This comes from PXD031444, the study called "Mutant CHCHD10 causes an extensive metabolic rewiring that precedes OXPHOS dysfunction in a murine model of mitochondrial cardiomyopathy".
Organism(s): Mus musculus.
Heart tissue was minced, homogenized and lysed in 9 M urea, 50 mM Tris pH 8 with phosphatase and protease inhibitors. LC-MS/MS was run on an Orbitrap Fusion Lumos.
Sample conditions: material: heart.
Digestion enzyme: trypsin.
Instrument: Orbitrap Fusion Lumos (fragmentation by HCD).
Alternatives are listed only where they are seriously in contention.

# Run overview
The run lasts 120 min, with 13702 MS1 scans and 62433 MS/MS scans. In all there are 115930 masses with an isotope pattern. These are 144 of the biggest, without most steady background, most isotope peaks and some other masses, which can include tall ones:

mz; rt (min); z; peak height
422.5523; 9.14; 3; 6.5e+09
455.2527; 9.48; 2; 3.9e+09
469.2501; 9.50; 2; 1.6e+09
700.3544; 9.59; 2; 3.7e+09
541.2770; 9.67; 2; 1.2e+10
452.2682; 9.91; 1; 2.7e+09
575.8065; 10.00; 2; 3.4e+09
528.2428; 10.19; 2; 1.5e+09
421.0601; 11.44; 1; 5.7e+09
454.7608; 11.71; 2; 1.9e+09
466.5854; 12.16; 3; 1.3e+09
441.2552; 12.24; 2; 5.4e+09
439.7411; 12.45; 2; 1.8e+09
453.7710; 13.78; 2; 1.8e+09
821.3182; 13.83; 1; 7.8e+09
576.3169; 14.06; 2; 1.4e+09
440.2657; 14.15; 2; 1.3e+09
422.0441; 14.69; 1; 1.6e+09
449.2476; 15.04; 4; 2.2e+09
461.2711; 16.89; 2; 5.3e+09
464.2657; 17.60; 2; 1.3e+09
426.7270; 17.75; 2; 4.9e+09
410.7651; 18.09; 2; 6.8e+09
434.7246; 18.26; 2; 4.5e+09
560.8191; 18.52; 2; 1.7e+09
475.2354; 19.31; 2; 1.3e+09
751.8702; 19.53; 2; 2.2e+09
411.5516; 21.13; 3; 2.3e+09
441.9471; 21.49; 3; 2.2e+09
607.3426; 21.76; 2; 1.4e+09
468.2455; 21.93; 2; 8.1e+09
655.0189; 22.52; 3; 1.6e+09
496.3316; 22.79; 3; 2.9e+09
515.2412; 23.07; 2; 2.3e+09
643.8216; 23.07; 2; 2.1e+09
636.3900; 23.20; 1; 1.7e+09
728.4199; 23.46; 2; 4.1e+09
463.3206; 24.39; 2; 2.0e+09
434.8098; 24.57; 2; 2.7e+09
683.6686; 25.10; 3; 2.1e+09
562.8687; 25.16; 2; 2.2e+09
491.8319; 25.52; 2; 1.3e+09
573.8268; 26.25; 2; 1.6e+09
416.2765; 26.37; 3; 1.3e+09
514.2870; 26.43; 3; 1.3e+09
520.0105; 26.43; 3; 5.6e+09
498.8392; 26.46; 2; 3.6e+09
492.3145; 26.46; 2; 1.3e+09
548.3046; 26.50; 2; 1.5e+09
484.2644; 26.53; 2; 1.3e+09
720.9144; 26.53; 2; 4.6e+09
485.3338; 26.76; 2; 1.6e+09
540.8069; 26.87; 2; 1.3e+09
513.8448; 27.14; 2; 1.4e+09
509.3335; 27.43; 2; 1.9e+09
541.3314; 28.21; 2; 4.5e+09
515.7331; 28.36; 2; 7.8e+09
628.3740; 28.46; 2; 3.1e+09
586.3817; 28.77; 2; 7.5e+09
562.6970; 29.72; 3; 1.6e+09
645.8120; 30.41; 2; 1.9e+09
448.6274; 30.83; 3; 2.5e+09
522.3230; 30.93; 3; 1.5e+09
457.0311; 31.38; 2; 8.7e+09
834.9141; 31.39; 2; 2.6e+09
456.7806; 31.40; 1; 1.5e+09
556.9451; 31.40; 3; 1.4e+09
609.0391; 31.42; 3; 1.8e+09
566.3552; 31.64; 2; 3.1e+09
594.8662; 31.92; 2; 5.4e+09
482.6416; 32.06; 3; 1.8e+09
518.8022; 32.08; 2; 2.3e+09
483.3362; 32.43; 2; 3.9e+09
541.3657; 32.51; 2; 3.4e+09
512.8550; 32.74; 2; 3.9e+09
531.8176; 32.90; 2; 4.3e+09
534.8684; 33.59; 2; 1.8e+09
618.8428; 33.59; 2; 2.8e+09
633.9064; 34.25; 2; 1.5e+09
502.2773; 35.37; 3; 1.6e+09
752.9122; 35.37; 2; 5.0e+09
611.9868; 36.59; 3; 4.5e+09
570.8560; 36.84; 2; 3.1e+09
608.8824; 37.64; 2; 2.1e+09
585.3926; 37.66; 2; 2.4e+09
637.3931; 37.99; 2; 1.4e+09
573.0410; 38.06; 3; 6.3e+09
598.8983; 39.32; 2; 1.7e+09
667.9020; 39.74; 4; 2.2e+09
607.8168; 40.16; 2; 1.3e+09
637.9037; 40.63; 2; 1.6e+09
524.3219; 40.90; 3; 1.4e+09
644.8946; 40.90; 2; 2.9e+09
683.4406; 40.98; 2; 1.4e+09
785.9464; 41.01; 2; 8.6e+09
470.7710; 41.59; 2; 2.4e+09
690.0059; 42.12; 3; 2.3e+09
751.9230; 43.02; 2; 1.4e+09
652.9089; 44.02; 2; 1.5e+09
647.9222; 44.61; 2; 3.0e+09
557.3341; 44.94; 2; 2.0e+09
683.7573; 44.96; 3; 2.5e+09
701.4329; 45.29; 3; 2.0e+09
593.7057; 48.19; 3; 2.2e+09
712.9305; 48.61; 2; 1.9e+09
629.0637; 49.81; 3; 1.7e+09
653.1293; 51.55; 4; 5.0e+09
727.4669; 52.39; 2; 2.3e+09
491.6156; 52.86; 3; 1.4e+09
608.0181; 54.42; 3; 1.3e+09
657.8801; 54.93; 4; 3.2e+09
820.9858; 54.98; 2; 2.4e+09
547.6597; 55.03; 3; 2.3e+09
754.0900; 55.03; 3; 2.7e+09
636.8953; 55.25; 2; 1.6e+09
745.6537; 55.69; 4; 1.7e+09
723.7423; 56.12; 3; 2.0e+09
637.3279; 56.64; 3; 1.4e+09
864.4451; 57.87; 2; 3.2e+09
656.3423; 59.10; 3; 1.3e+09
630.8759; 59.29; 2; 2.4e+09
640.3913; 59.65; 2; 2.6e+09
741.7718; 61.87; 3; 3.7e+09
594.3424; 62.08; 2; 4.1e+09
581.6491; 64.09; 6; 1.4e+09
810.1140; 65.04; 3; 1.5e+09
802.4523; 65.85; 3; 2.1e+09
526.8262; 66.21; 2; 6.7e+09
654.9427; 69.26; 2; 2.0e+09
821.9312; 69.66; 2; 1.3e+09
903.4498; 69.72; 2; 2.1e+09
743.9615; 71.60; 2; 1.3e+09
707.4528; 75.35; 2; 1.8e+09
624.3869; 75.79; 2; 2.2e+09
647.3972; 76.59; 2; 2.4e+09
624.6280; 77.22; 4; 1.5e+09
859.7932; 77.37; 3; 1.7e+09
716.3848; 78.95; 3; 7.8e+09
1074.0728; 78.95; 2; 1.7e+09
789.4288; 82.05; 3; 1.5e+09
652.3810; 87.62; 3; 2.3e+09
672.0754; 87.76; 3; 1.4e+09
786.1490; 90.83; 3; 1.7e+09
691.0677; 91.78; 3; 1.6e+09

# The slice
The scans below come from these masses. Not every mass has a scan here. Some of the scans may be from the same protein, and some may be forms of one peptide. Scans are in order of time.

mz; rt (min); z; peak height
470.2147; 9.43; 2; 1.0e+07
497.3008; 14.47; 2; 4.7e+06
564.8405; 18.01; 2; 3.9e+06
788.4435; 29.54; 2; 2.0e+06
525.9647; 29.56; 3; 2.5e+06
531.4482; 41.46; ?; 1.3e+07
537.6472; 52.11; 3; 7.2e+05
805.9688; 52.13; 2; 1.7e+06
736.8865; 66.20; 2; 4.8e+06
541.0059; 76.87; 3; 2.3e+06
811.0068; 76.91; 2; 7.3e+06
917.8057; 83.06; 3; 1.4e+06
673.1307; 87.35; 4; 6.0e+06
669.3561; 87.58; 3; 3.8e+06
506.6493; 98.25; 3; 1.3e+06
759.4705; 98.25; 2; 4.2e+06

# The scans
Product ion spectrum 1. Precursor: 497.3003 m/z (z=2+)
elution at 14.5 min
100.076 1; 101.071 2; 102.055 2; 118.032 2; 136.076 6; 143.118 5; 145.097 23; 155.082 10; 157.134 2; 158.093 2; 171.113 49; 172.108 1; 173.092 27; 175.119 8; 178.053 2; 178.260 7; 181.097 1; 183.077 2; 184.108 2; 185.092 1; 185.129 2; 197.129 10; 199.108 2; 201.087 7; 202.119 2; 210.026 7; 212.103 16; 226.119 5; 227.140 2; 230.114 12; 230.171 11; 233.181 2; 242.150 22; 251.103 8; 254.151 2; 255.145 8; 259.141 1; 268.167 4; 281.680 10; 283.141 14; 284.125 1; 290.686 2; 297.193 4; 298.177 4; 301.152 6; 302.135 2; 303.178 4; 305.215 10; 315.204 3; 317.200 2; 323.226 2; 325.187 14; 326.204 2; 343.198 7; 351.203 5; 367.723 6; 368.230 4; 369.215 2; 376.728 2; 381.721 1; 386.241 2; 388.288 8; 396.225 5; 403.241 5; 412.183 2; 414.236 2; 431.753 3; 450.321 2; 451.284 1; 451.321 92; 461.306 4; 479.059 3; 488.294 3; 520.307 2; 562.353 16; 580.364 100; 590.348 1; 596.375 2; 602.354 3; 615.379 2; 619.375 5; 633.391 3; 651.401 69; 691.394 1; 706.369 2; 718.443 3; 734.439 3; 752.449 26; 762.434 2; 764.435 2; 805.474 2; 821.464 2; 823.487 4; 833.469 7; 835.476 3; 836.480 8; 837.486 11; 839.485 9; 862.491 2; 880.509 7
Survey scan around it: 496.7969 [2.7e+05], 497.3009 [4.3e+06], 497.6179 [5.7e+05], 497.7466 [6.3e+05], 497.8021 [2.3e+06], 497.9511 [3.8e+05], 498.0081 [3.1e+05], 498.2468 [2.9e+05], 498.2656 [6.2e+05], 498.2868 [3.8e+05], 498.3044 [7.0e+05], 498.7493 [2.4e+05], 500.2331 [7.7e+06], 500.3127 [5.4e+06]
Matched peaks:
102.055	immonium E
143.118	a2
145.097	internal AT-CO
155.082	internal AT-H2O
171.113	b2
173.092	internal AT
183.077	internal AE-H2O
201.087	internal AE
212.103	internal GAT-H2O
230.114	internal GAT
242.150	b3
284.125	internal TAE-H2O
301.152	internal GATA
302.135	internal TAE
305.215	intact tag
315.204	a4
325.187	b4-H2O
343.198	b4
367.723	y4-H2O²⁺
376.728	y4²⁺
386.241	a5
396.225	b5-H2O
403.241	y5-H2O²⁺
414.236	b5
431.753	y6-H2O²⁺
451.321	y1
488.294	precursor-H2O²⁺
562.353	y2-H2O
580.364	y2
633.391	y3-H2O
651.401	y3
734.439	y4-H2O
752.449	y4
805.474	y5-H2O
823.487	y5
862.491	y6-H2O
880.509	y6
Proposed sequence: LGATAEK(+304.21), 99%

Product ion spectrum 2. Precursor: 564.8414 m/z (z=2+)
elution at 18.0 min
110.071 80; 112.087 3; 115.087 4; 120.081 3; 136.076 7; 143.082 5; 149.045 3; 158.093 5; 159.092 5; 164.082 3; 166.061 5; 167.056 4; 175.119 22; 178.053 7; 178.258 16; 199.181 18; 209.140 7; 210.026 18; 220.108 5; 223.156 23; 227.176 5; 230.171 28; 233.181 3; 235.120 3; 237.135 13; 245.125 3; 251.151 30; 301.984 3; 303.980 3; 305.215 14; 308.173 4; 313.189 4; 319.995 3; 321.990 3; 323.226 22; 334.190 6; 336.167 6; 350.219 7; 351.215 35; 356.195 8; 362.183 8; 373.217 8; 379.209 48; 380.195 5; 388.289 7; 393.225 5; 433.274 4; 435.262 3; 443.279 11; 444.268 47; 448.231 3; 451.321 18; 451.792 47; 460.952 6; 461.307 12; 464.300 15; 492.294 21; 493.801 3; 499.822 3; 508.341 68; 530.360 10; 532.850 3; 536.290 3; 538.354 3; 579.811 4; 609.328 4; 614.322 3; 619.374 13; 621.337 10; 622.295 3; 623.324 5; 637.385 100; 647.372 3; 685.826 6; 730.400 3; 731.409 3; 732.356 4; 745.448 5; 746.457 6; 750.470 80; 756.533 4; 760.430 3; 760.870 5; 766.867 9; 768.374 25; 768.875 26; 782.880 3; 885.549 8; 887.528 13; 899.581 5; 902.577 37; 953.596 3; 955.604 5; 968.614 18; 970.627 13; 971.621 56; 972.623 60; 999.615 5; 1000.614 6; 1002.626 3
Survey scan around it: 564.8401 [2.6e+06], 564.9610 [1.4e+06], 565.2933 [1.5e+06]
Matched peaks:
110.071	immonium H
115.087	a2
143.082	b2
305.215	intact tag
308.173	internal AVH
350.219	internal VHL
351.215	a4
362.183	internal HLE-H2O
379.209	b4
380.195	internal HLE
435.262	y5-H2O²⁺
444.268	y5²⁺
451.321	y1
464.300	a5
492.294	b5
493.801	y6²⁺
508.341	y2
619.374	y3-H2O
621.337	b6
637.385	y3
750.470	y4
887.528	y5
Proposed sequence: AAVHLEGK(+304.21), 99%

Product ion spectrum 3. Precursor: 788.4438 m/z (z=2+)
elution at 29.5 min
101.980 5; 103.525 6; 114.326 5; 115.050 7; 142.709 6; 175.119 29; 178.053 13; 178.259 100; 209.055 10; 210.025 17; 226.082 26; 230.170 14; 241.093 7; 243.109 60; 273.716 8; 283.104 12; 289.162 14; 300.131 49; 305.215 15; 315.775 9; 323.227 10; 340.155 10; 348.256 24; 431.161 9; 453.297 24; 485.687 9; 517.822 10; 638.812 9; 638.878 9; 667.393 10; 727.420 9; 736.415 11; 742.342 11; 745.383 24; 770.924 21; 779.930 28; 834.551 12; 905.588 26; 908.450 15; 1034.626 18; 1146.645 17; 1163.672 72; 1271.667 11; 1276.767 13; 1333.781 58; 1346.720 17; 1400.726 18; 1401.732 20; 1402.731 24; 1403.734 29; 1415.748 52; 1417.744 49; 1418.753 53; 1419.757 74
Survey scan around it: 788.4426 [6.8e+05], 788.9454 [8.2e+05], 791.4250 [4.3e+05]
Matched peaks:
175.119	y1
226.082	b2-NH3
243.109	b2
283.104	b3-NH3
289.162	y2
300.131	b3
305.215	intact tag
453.297	y5²⁺
517.822	y6²⁺
638.878	y8²⁺
667.393	y9²⁺
742.342	b7
779.930	precursor-NH3²⁺
834.551	y4
905.588	y5
1034.626	y6
1146.645	y7-NH3
1163.672	y7
1276.767	y8
1333.781	y9
Proposed sequence: NQGIEEALK(+304.21)NR, 99%

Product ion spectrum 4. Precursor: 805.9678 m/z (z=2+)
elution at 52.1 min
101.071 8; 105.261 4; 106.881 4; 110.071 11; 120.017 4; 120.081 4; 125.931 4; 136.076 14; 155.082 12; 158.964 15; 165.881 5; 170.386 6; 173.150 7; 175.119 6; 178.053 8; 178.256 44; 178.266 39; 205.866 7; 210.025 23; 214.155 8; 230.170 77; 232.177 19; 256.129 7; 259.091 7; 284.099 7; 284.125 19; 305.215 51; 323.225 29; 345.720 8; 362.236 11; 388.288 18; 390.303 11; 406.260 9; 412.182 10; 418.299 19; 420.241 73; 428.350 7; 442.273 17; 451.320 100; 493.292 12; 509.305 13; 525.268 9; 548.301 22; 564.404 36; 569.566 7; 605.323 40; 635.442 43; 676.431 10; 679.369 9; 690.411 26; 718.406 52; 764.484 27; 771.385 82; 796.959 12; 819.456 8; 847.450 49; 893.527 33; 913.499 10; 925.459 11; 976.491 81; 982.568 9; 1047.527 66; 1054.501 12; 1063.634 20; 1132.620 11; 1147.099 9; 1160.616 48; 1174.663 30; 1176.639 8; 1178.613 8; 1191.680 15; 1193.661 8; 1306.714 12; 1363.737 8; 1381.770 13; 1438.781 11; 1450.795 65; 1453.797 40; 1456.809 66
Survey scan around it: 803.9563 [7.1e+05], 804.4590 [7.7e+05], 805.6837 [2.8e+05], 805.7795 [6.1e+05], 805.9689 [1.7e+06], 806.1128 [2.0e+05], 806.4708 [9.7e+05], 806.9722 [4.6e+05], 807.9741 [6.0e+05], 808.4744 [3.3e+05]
Matched peaks:
101.071	immonium Q
259.091	internal EE
305.215	intact tag
420.241	b1
451.320	y1
548.301	b2
564.404	y2
605.323	b3
635.442	y3
690.411	a4
718.406	b4
764.484	y4
796.959	precursor-H2O²⁺
819.456	a5
847.450	b5
893.527	y5
976.491	b6
1047.527	b7
1063.634	y7
1132.620	a8
1160.616	b8
1174.663	y8-NH3
Proposed sequence: (+304.21)-N(+0.98)QGIEEALK(+304.21), 99%

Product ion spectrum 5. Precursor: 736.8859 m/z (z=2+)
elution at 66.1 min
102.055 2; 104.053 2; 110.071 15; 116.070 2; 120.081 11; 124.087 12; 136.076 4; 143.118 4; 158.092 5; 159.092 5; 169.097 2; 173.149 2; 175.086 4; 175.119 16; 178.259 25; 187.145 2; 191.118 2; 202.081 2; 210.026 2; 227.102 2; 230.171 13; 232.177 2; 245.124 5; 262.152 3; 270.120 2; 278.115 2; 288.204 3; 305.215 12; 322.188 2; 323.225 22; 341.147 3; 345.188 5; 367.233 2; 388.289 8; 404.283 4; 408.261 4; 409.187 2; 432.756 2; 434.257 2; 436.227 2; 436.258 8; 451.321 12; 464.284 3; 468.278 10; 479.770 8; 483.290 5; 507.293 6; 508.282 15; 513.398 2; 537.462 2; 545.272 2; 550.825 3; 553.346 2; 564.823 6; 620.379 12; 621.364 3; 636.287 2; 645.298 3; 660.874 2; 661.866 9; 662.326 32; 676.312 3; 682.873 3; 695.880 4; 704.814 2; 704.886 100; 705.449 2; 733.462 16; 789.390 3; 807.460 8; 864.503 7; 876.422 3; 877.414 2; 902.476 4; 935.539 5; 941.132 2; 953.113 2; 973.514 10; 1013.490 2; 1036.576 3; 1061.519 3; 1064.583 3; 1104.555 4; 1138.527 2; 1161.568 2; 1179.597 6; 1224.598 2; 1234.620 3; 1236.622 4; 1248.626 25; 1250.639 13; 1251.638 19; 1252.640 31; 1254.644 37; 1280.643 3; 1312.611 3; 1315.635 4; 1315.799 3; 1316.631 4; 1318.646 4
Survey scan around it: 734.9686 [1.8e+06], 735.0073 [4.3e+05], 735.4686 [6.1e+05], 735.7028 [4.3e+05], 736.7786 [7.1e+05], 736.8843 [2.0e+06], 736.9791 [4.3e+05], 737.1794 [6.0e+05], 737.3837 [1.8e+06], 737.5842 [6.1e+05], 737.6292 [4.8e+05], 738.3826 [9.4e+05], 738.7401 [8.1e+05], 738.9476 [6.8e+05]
Matched peaks:
102.055	immonium E
104.053	immonium M
158.092	y1-NH3
175.119	y1
245.124	y2-NH3
262.152	y2
305.215	intact tag
345.188	y3-CH4SO
408.261	a1
409.187	y3
436.258	b1
507.293	b2
545.272	y5-CH4SO
620.379	b3
676.312	y6-CH4SO
704.886	precursor-CH4SO²⁺
733.462	b4
789.390	y7-CH4SO
864.503	b5
902.476	y8-CH4SO
935.539	b6
973.514	y9-CH4SO
1064.583	b7
1280.643	b9-H2O
Proposed sequence: (+304.21)-MALLMAEM(+15.99)SR, 90%

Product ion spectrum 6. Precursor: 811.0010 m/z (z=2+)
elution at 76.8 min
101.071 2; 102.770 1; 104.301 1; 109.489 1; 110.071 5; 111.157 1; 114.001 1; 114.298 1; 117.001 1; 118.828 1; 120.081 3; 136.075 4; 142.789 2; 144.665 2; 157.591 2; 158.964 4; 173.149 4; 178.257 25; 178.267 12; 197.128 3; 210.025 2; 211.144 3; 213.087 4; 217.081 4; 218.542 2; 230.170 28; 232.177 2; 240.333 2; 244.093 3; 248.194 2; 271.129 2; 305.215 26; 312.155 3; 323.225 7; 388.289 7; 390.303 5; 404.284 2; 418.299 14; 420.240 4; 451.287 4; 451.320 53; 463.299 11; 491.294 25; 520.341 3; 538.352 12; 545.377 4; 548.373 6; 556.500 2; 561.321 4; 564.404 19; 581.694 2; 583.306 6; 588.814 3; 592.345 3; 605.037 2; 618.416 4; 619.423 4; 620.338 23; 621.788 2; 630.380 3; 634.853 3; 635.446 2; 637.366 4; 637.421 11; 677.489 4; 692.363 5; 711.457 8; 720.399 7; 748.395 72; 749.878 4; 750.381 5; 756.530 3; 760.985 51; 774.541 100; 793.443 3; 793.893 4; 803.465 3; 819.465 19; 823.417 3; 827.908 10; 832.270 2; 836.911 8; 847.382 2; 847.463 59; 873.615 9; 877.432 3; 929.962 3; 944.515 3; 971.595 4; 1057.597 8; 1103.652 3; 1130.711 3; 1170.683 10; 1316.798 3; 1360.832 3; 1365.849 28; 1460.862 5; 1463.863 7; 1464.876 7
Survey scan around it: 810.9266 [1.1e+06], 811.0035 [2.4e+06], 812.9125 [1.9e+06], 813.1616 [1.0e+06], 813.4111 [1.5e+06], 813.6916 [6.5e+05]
Matched peaks:
101.071	immonium Q
197.128	internal VP
211.144	internal PL
305.215	intact tag
451.320	y1
463.299	a1
491.294	b1
564.404	y2
592.345	a2
620.338	b2
677.489	y3
720.399	a3
748.395	b3
756.530	y4-H2O
774.541	y4
819.465	a4
847.463	b4
873.615	y5
944.515	b5
1057.597	b6
1130.711	y7
1170.683	b7
Proposed sequence: (+304.21)-WEQVPLIK(+304.21), 99%

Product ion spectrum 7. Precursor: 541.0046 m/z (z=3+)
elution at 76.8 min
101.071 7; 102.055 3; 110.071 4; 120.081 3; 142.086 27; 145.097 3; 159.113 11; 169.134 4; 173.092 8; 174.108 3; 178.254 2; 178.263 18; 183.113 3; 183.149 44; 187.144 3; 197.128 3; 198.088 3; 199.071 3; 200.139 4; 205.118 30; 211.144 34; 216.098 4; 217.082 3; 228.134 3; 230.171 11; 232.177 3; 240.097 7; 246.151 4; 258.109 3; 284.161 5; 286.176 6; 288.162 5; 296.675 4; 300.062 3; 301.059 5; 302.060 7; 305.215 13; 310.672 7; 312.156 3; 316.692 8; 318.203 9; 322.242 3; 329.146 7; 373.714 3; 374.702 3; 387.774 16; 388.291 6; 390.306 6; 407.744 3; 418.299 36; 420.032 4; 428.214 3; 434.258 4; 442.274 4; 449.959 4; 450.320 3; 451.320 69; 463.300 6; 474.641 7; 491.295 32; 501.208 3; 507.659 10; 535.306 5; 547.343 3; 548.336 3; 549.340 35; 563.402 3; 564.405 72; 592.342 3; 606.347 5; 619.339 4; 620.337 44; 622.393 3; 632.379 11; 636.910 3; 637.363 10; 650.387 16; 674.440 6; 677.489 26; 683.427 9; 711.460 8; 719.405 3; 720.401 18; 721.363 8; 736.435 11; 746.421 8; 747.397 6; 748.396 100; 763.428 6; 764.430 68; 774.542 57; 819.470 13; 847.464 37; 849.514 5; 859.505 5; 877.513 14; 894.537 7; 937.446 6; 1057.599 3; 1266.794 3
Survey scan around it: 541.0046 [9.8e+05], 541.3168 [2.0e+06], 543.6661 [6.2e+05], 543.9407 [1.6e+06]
Same neutral mass as scan 6, at another charge and at about the same time. Shared peaks include scan 6's b2, b3, b4, b6, y1, y2, y3 and y4.
Matched peaks:
101.071	immonium Q
102.055	immonium E
169.134	internal VP-CO
183.149	internal PL-CO
197.128	internal VP
200.139	internal QV-CO
211.144	internal PL
228.134	internal QV
240.097	internal EQ-H2O
258.109	internal EQ
305.215	intact tag
387.774	y4²⁺
451.320	y1
463.300	a1
491.295	b1
564.405	y2
592.342	a2
620.337	b2
677.489	y3
720.401	a3
748.396	b3
774.542	y4
819.470	a4
847.464	b4
1057.599	b6
Proposed sequence: (+304.21)-WEQVPLIK(+304.21), 99%

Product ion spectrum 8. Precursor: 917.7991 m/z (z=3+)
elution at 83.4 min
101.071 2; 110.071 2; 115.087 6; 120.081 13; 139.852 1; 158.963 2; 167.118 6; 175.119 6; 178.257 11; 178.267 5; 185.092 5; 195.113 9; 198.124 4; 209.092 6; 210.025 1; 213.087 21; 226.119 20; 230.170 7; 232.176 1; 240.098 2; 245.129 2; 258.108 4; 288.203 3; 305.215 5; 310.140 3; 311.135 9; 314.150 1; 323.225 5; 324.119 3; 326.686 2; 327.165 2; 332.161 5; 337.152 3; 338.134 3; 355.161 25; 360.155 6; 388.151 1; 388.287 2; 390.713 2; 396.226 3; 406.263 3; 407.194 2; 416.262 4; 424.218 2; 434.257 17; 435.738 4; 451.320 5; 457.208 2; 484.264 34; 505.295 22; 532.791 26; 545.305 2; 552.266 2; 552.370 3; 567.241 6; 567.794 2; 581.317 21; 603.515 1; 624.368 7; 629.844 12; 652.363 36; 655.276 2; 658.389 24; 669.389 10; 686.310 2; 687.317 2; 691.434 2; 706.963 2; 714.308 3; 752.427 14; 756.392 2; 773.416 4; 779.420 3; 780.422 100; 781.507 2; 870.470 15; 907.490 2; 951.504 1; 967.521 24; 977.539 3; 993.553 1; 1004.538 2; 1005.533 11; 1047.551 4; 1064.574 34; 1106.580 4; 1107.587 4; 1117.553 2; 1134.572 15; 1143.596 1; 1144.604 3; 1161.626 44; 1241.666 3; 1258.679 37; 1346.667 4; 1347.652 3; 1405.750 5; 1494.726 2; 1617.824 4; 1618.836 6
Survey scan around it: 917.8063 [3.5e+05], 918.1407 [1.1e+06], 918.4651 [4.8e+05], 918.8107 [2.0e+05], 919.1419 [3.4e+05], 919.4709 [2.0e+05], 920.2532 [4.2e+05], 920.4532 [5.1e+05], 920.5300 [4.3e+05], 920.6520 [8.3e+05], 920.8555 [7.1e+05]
Matched peaks:
101.071	immonium Q
120.081	immonium F
167.118	internal PP-CO
175.119	y1
185.092	internal PD-CO
195.113	internal PP
198.124	internal QP-CO
213.087	internal PD
226.119	internal QP
240.098	internal QE-H2O
245.129	internal FP
258.108	internal QE
288.203	y2
305.215	intact tag
310.140	internal PPD
337.152	internal PQE-H2O
355.161	internal PQE
360.155	internal PDF
406.263	a1
407.194	internal PPPD
416.262	y3
434.257	b1
435.738	y7²⁺
457.208	internal PDFP
484.264	y8²⁺
505.295	b2
532.791	y9²⁺
545.305	y4
552.266	internal PPDLE
567.241	internal PQEPD
581.317	y10²⁺
624.368	a3
629.844	y11²⁺
652.363	b3
658.389	y5
714.308	internal PQEPDF
752.427	a4
756.392	y6-NH3
773.416	y6
780.422	b4
870.470	y7
967.521	y8
977.539	a6
1005.533	b6
1047.551	y9-NH3
1064.574	y9
1106.580	a7
1107.587	a7 M+1
1117.553	b7-NH3
1134.572	b7
1144.604	y10-NH3
1161.626	y10
1258.679	y11
1346.667	b9
1405.750	y12
1617.824	y14
1618.836	y14 M+1
Proposed sequence: (+304.21)-EAFQPQEPDFPPPPPDLEQLR, 90%

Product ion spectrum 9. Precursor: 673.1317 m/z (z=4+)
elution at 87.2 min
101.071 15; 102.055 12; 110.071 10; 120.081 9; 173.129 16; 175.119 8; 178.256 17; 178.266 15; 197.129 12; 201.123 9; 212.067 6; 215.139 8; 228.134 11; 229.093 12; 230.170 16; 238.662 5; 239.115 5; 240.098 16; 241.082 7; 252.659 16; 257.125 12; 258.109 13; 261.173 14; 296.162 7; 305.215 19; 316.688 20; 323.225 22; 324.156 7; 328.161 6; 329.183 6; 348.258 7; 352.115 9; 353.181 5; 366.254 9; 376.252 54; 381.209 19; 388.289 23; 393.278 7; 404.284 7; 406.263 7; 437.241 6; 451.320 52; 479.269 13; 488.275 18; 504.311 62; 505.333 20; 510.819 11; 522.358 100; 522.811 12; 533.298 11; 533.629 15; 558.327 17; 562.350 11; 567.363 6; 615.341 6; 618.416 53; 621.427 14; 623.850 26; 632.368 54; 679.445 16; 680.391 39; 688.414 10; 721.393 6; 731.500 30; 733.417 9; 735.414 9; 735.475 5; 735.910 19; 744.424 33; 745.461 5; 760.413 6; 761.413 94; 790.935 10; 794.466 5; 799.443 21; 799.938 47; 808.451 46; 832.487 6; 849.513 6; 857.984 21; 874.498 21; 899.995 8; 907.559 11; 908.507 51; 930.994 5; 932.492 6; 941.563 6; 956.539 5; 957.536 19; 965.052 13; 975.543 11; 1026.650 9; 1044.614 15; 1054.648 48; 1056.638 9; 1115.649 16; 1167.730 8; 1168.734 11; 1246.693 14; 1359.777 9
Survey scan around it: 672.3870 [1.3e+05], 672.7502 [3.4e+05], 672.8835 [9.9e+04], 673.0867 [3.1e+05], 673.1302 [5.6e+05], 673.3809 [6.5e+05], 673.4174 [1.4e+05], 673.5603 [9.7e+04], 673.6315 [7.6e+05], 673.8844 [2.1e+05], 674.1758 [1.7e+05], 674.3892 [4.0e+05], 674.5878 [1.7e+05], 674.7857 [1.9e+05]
Matched peaks:
101.071	immonium Q
102.055	immonium E
175.119	y1
305.215	intact tag
348.258	a1
376.252	b1
504.311	b2
615.341	b3-NH3
623.850	y9²⁺
632.368	b3
680.391	y10²⁺
1246.693	y9
1359.777	y10
Proposed sequence: (+304.21)-AQQVSQGLDVLTAK(+304.21)VEN(-17.03)AAR, 25%

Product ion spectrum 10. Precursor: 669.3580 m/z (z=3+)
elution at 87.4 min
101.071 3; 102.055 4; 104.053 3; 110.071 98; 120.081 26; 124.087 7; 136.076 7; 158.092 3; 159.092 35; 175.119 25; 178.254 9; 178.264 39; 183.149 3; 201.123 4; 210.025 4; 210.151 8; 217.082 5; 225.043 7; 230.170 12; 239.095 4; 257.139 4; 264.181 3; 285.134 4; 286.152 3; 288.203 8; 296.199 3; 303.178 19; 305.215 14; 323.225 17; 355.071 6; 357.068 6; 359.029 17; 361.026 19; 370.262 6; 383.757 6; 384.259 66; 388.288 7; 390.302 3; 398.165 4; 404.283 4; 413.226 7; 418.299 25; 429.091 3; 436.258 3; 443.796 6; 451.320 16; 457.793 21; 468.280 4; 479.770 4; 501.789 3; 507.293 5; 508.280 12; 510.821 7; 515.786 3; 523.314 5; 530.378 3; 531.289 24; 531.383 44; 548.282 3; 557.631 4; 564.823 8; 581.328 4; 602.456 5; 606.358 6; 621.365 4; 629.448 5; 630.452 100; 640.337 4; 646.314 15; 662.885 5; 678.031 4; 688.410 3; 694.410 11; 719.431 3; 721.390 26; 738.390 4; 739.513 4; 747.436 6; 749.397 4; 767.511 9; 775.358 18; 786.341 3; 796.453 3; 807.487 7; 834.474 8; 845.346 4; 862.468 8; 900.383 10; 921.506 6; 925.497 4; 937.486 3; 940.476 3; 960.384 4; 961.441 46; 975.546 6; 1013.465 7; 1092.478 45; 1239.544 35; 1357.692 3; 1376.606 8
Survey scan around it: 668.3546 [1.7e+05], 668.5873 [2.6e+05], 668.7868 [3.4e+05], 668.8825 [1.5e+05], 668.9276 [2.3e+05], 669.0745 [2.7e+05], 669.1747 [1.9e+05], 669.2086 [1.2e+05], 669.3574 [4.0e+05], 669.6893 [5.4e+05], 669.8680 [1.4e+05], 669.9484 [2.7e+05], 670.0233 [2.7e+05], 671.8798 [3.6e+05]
Matched peaks:
101.071	immonium Q
102.055	immonium E
104.053	immonium M
110.071	immonium H
120.081	immonium F
158.092	y1-NH3
159.092	immonium W
175.119	y1
257.139	y4-H2O²⁺
285.134	internal HF
286.152	y2-NH3
303.178	y2
305.215	intact tag
384.259	b4²⁺
390.302	a1
418.299	b1
457.793	b5²⁺
523.314	b6²⁺
531.289	y4
531.383	b2
602.456	a3
630.452	b3
646.314	y5
738.390	b9²⁺
739.513	a4
767.511	b4
775.358	y6
961.441	y7
1092.478	y8
1239.544	y9
1376.606	y10
Proposed sequence: (+304.21)-IIVHFMWEDVEQR, 99%

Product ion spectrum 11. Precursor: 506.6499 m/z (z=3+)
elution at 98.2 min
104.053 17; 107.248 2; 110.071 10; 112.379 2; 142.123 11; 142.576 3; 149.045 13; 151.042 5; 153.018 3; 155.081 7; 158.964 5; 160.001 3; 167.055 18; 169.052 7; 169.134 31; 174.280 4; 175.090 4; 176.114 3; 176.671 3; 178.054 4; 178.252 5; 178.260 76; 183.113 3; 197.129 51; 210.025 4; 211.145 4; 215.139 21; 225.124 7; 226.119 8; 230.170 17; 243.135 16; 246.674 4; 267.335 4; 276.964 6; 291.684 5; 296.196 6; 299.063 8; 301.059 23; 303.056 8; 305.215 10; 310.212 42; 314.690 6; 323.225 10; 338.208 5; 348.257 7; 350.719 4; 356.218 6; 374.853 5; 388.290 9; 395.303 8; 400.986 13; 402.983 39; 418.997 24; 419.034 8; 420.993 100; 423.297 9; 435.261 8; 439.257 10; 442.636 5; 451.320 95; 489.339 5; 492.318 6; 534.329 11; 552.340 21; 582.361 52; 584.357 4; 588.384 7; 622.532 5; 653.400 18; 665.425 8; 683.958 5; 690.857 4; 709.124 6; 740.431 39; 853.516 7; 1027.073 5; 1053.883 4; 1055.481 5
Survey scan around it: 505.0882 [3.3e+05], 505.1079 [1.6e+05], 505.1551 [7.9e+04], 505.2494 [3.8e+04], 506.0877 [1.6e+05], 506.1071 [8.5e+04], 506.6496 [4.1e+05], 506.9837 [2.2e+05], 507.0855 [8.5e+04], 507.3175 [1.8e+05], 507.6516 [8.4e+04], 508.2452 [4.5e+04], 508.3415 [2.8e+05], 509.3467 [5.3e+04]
Matched peaks:
104.053	immonium M
215.139	a2
225.124	b2-H2O
243.135	b2
291.684	y2²⁺
305.215	intact tag
310.212	internal LPV
338.208	b3-H2O
356.218	b3
423.297	internal LLPV
435.261	b4-H2O
451.320	y1
534.329	b5-H2O
552.340	b5
582.361	y2
653.400	y3
665.425	b6
740.431	y4
853.516	y5
Proposed sequence: ELLPVLISAMK(+304.21), 99%

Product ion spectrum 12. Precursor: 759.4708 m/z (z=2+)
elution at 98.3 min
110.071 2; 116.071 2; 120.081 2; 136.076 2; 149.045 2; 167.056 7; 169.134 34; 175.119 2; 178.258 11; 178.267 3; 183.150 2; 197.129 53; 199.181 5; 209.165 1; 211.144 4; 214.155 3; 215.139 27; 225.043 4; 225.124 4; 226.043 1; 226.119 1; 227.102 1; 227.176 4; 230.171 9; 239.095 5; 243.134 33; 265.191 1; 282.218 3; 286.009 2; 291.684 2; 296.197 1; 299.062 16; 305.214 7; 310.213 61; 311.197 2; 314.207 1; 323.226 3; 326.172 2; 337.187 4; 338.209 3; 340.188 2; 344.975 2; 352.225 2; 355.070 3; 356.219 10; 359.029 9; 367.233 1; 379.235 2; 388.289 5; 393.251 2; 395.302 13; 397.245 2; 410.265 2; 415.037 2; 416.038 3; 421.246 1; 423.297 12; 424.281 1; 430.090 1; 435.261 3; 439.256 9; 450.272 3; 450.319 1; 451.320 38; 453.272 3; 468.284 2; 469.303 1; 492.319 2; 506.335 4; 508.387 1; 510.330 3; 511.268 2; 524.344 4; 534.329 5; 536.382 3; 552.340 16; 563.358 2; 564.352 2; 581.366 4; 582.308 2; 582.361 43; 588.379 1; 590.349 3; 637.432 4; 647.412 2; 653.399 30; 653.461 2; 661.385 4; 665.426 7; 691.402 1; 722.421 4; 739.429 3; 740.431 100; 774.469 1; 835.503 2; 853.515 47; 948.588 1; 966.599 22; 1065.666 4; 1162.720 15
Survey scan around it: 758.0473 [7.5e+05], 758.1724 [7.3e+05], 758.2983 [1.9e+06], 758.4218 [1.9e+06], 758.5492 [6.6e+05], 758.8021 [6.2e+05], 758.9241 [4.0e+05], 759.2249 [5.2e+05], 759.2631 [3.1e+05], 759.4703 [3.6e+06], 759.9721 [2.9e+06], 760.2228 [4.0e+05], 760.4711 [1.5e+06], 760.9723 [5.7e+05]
Same neutral mass as scan 11, in a different charge state and at about the same time. The peaks in common include scan 11's b3, b5, b6, y1, y2, y3, y4 and y5.
Matched peaks:
169.134	internal PV-CO
183.150	internal LP-CO
197.129	internal PV
199.181	internal LL-CO
211.144	internal LP
215.139	a2
225.124	b2-H2O
227.176	internal LL
243.134	b2
296.197	internal LIS-H2O
305.214	intact tag
310.213	internal LPV
314.207	internal LIS
338.209	b3-H2O
356.219	b3
423.297	internal LLPV
435.261	b4-H2O
451.320	y1
453.272	b4
510.330	internal PVLIS
524.344	a5
534.329	b5-H2O
552.340	b5
564.352	y2-H2O
581.366	internal PVLISA
582.361	y2
637.432	a6
647.412	b6-H2O
653.399	y3
665.426	b6
722.421	y4-H2O
740.431	y4
835.503	y5-H2O
853.515	y5
948.588	y6-H2O
966.599	y6
1065.666	y7
1162.720	y8
Proposed sequence: ELLPVLISAMK(+304.21), 99%

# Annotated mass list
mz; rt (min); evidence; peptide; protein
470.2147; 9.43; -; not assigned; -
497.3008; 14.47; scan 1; LGATAEK(+304.21); Vcl
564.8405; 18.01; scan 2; AAVHLEGK(+304.21); Vcl
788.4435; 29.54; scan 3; NQGIEEALK(+304.21)NR; Vcl
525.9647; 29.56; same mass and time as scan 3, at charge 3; NQGIEEALK(+304.21)NR; Vcl
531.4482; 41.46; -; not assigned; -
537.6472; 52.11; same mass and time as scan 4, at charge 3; (+304.21)-N(+0.98)QGIEEALK(+304.21); Vcl
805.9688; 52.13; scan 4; (+304.21)-N(+0.98)QGIEEALK(+304.21); Vcl
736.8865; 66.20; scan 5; (+304.21)-MALLMAEM(+15.99)SR; Vcl
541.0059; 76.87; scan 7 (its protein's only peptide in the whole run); (+304.21)-WEQVPLIK(+304.21); Dtymk (rests on one peptide)
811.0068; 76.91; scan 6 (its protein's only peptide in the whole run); (+304.21)-WEQVPLIK(+304.21); Dtymk (rests on one peptide)
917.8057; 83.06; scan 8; (+304.21)-EAFQPQEPDFPPPPPDLEQLR; Vcl
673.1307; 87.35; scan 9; (+304.21)-AQQVSQGLDVLTAK(+304.21)VEN(-17.03)AAR (only a guess); Vcl, if the peptide is right
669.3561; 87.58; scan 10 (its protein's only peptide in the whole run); (+304.21)-IIVHFMWEDVEQR; Uqcc1 (rests on one peptide)
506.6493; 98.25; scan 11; ELLPVLISAMK(+304.21); Vcl
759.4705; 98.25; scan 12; ELLPVLISAMK(+304.21); Vcl

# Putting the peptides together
- Scans 1, 2, 3, 4, 5, 8, 11 and 12: 7 peptides of Vinculin (Vcl, Q64727). These scans cover residues 200-210, 220-230, 489-496, 640-646, 833-853 and 926-935 of its 1066 residues. Scan 9 may belong here too.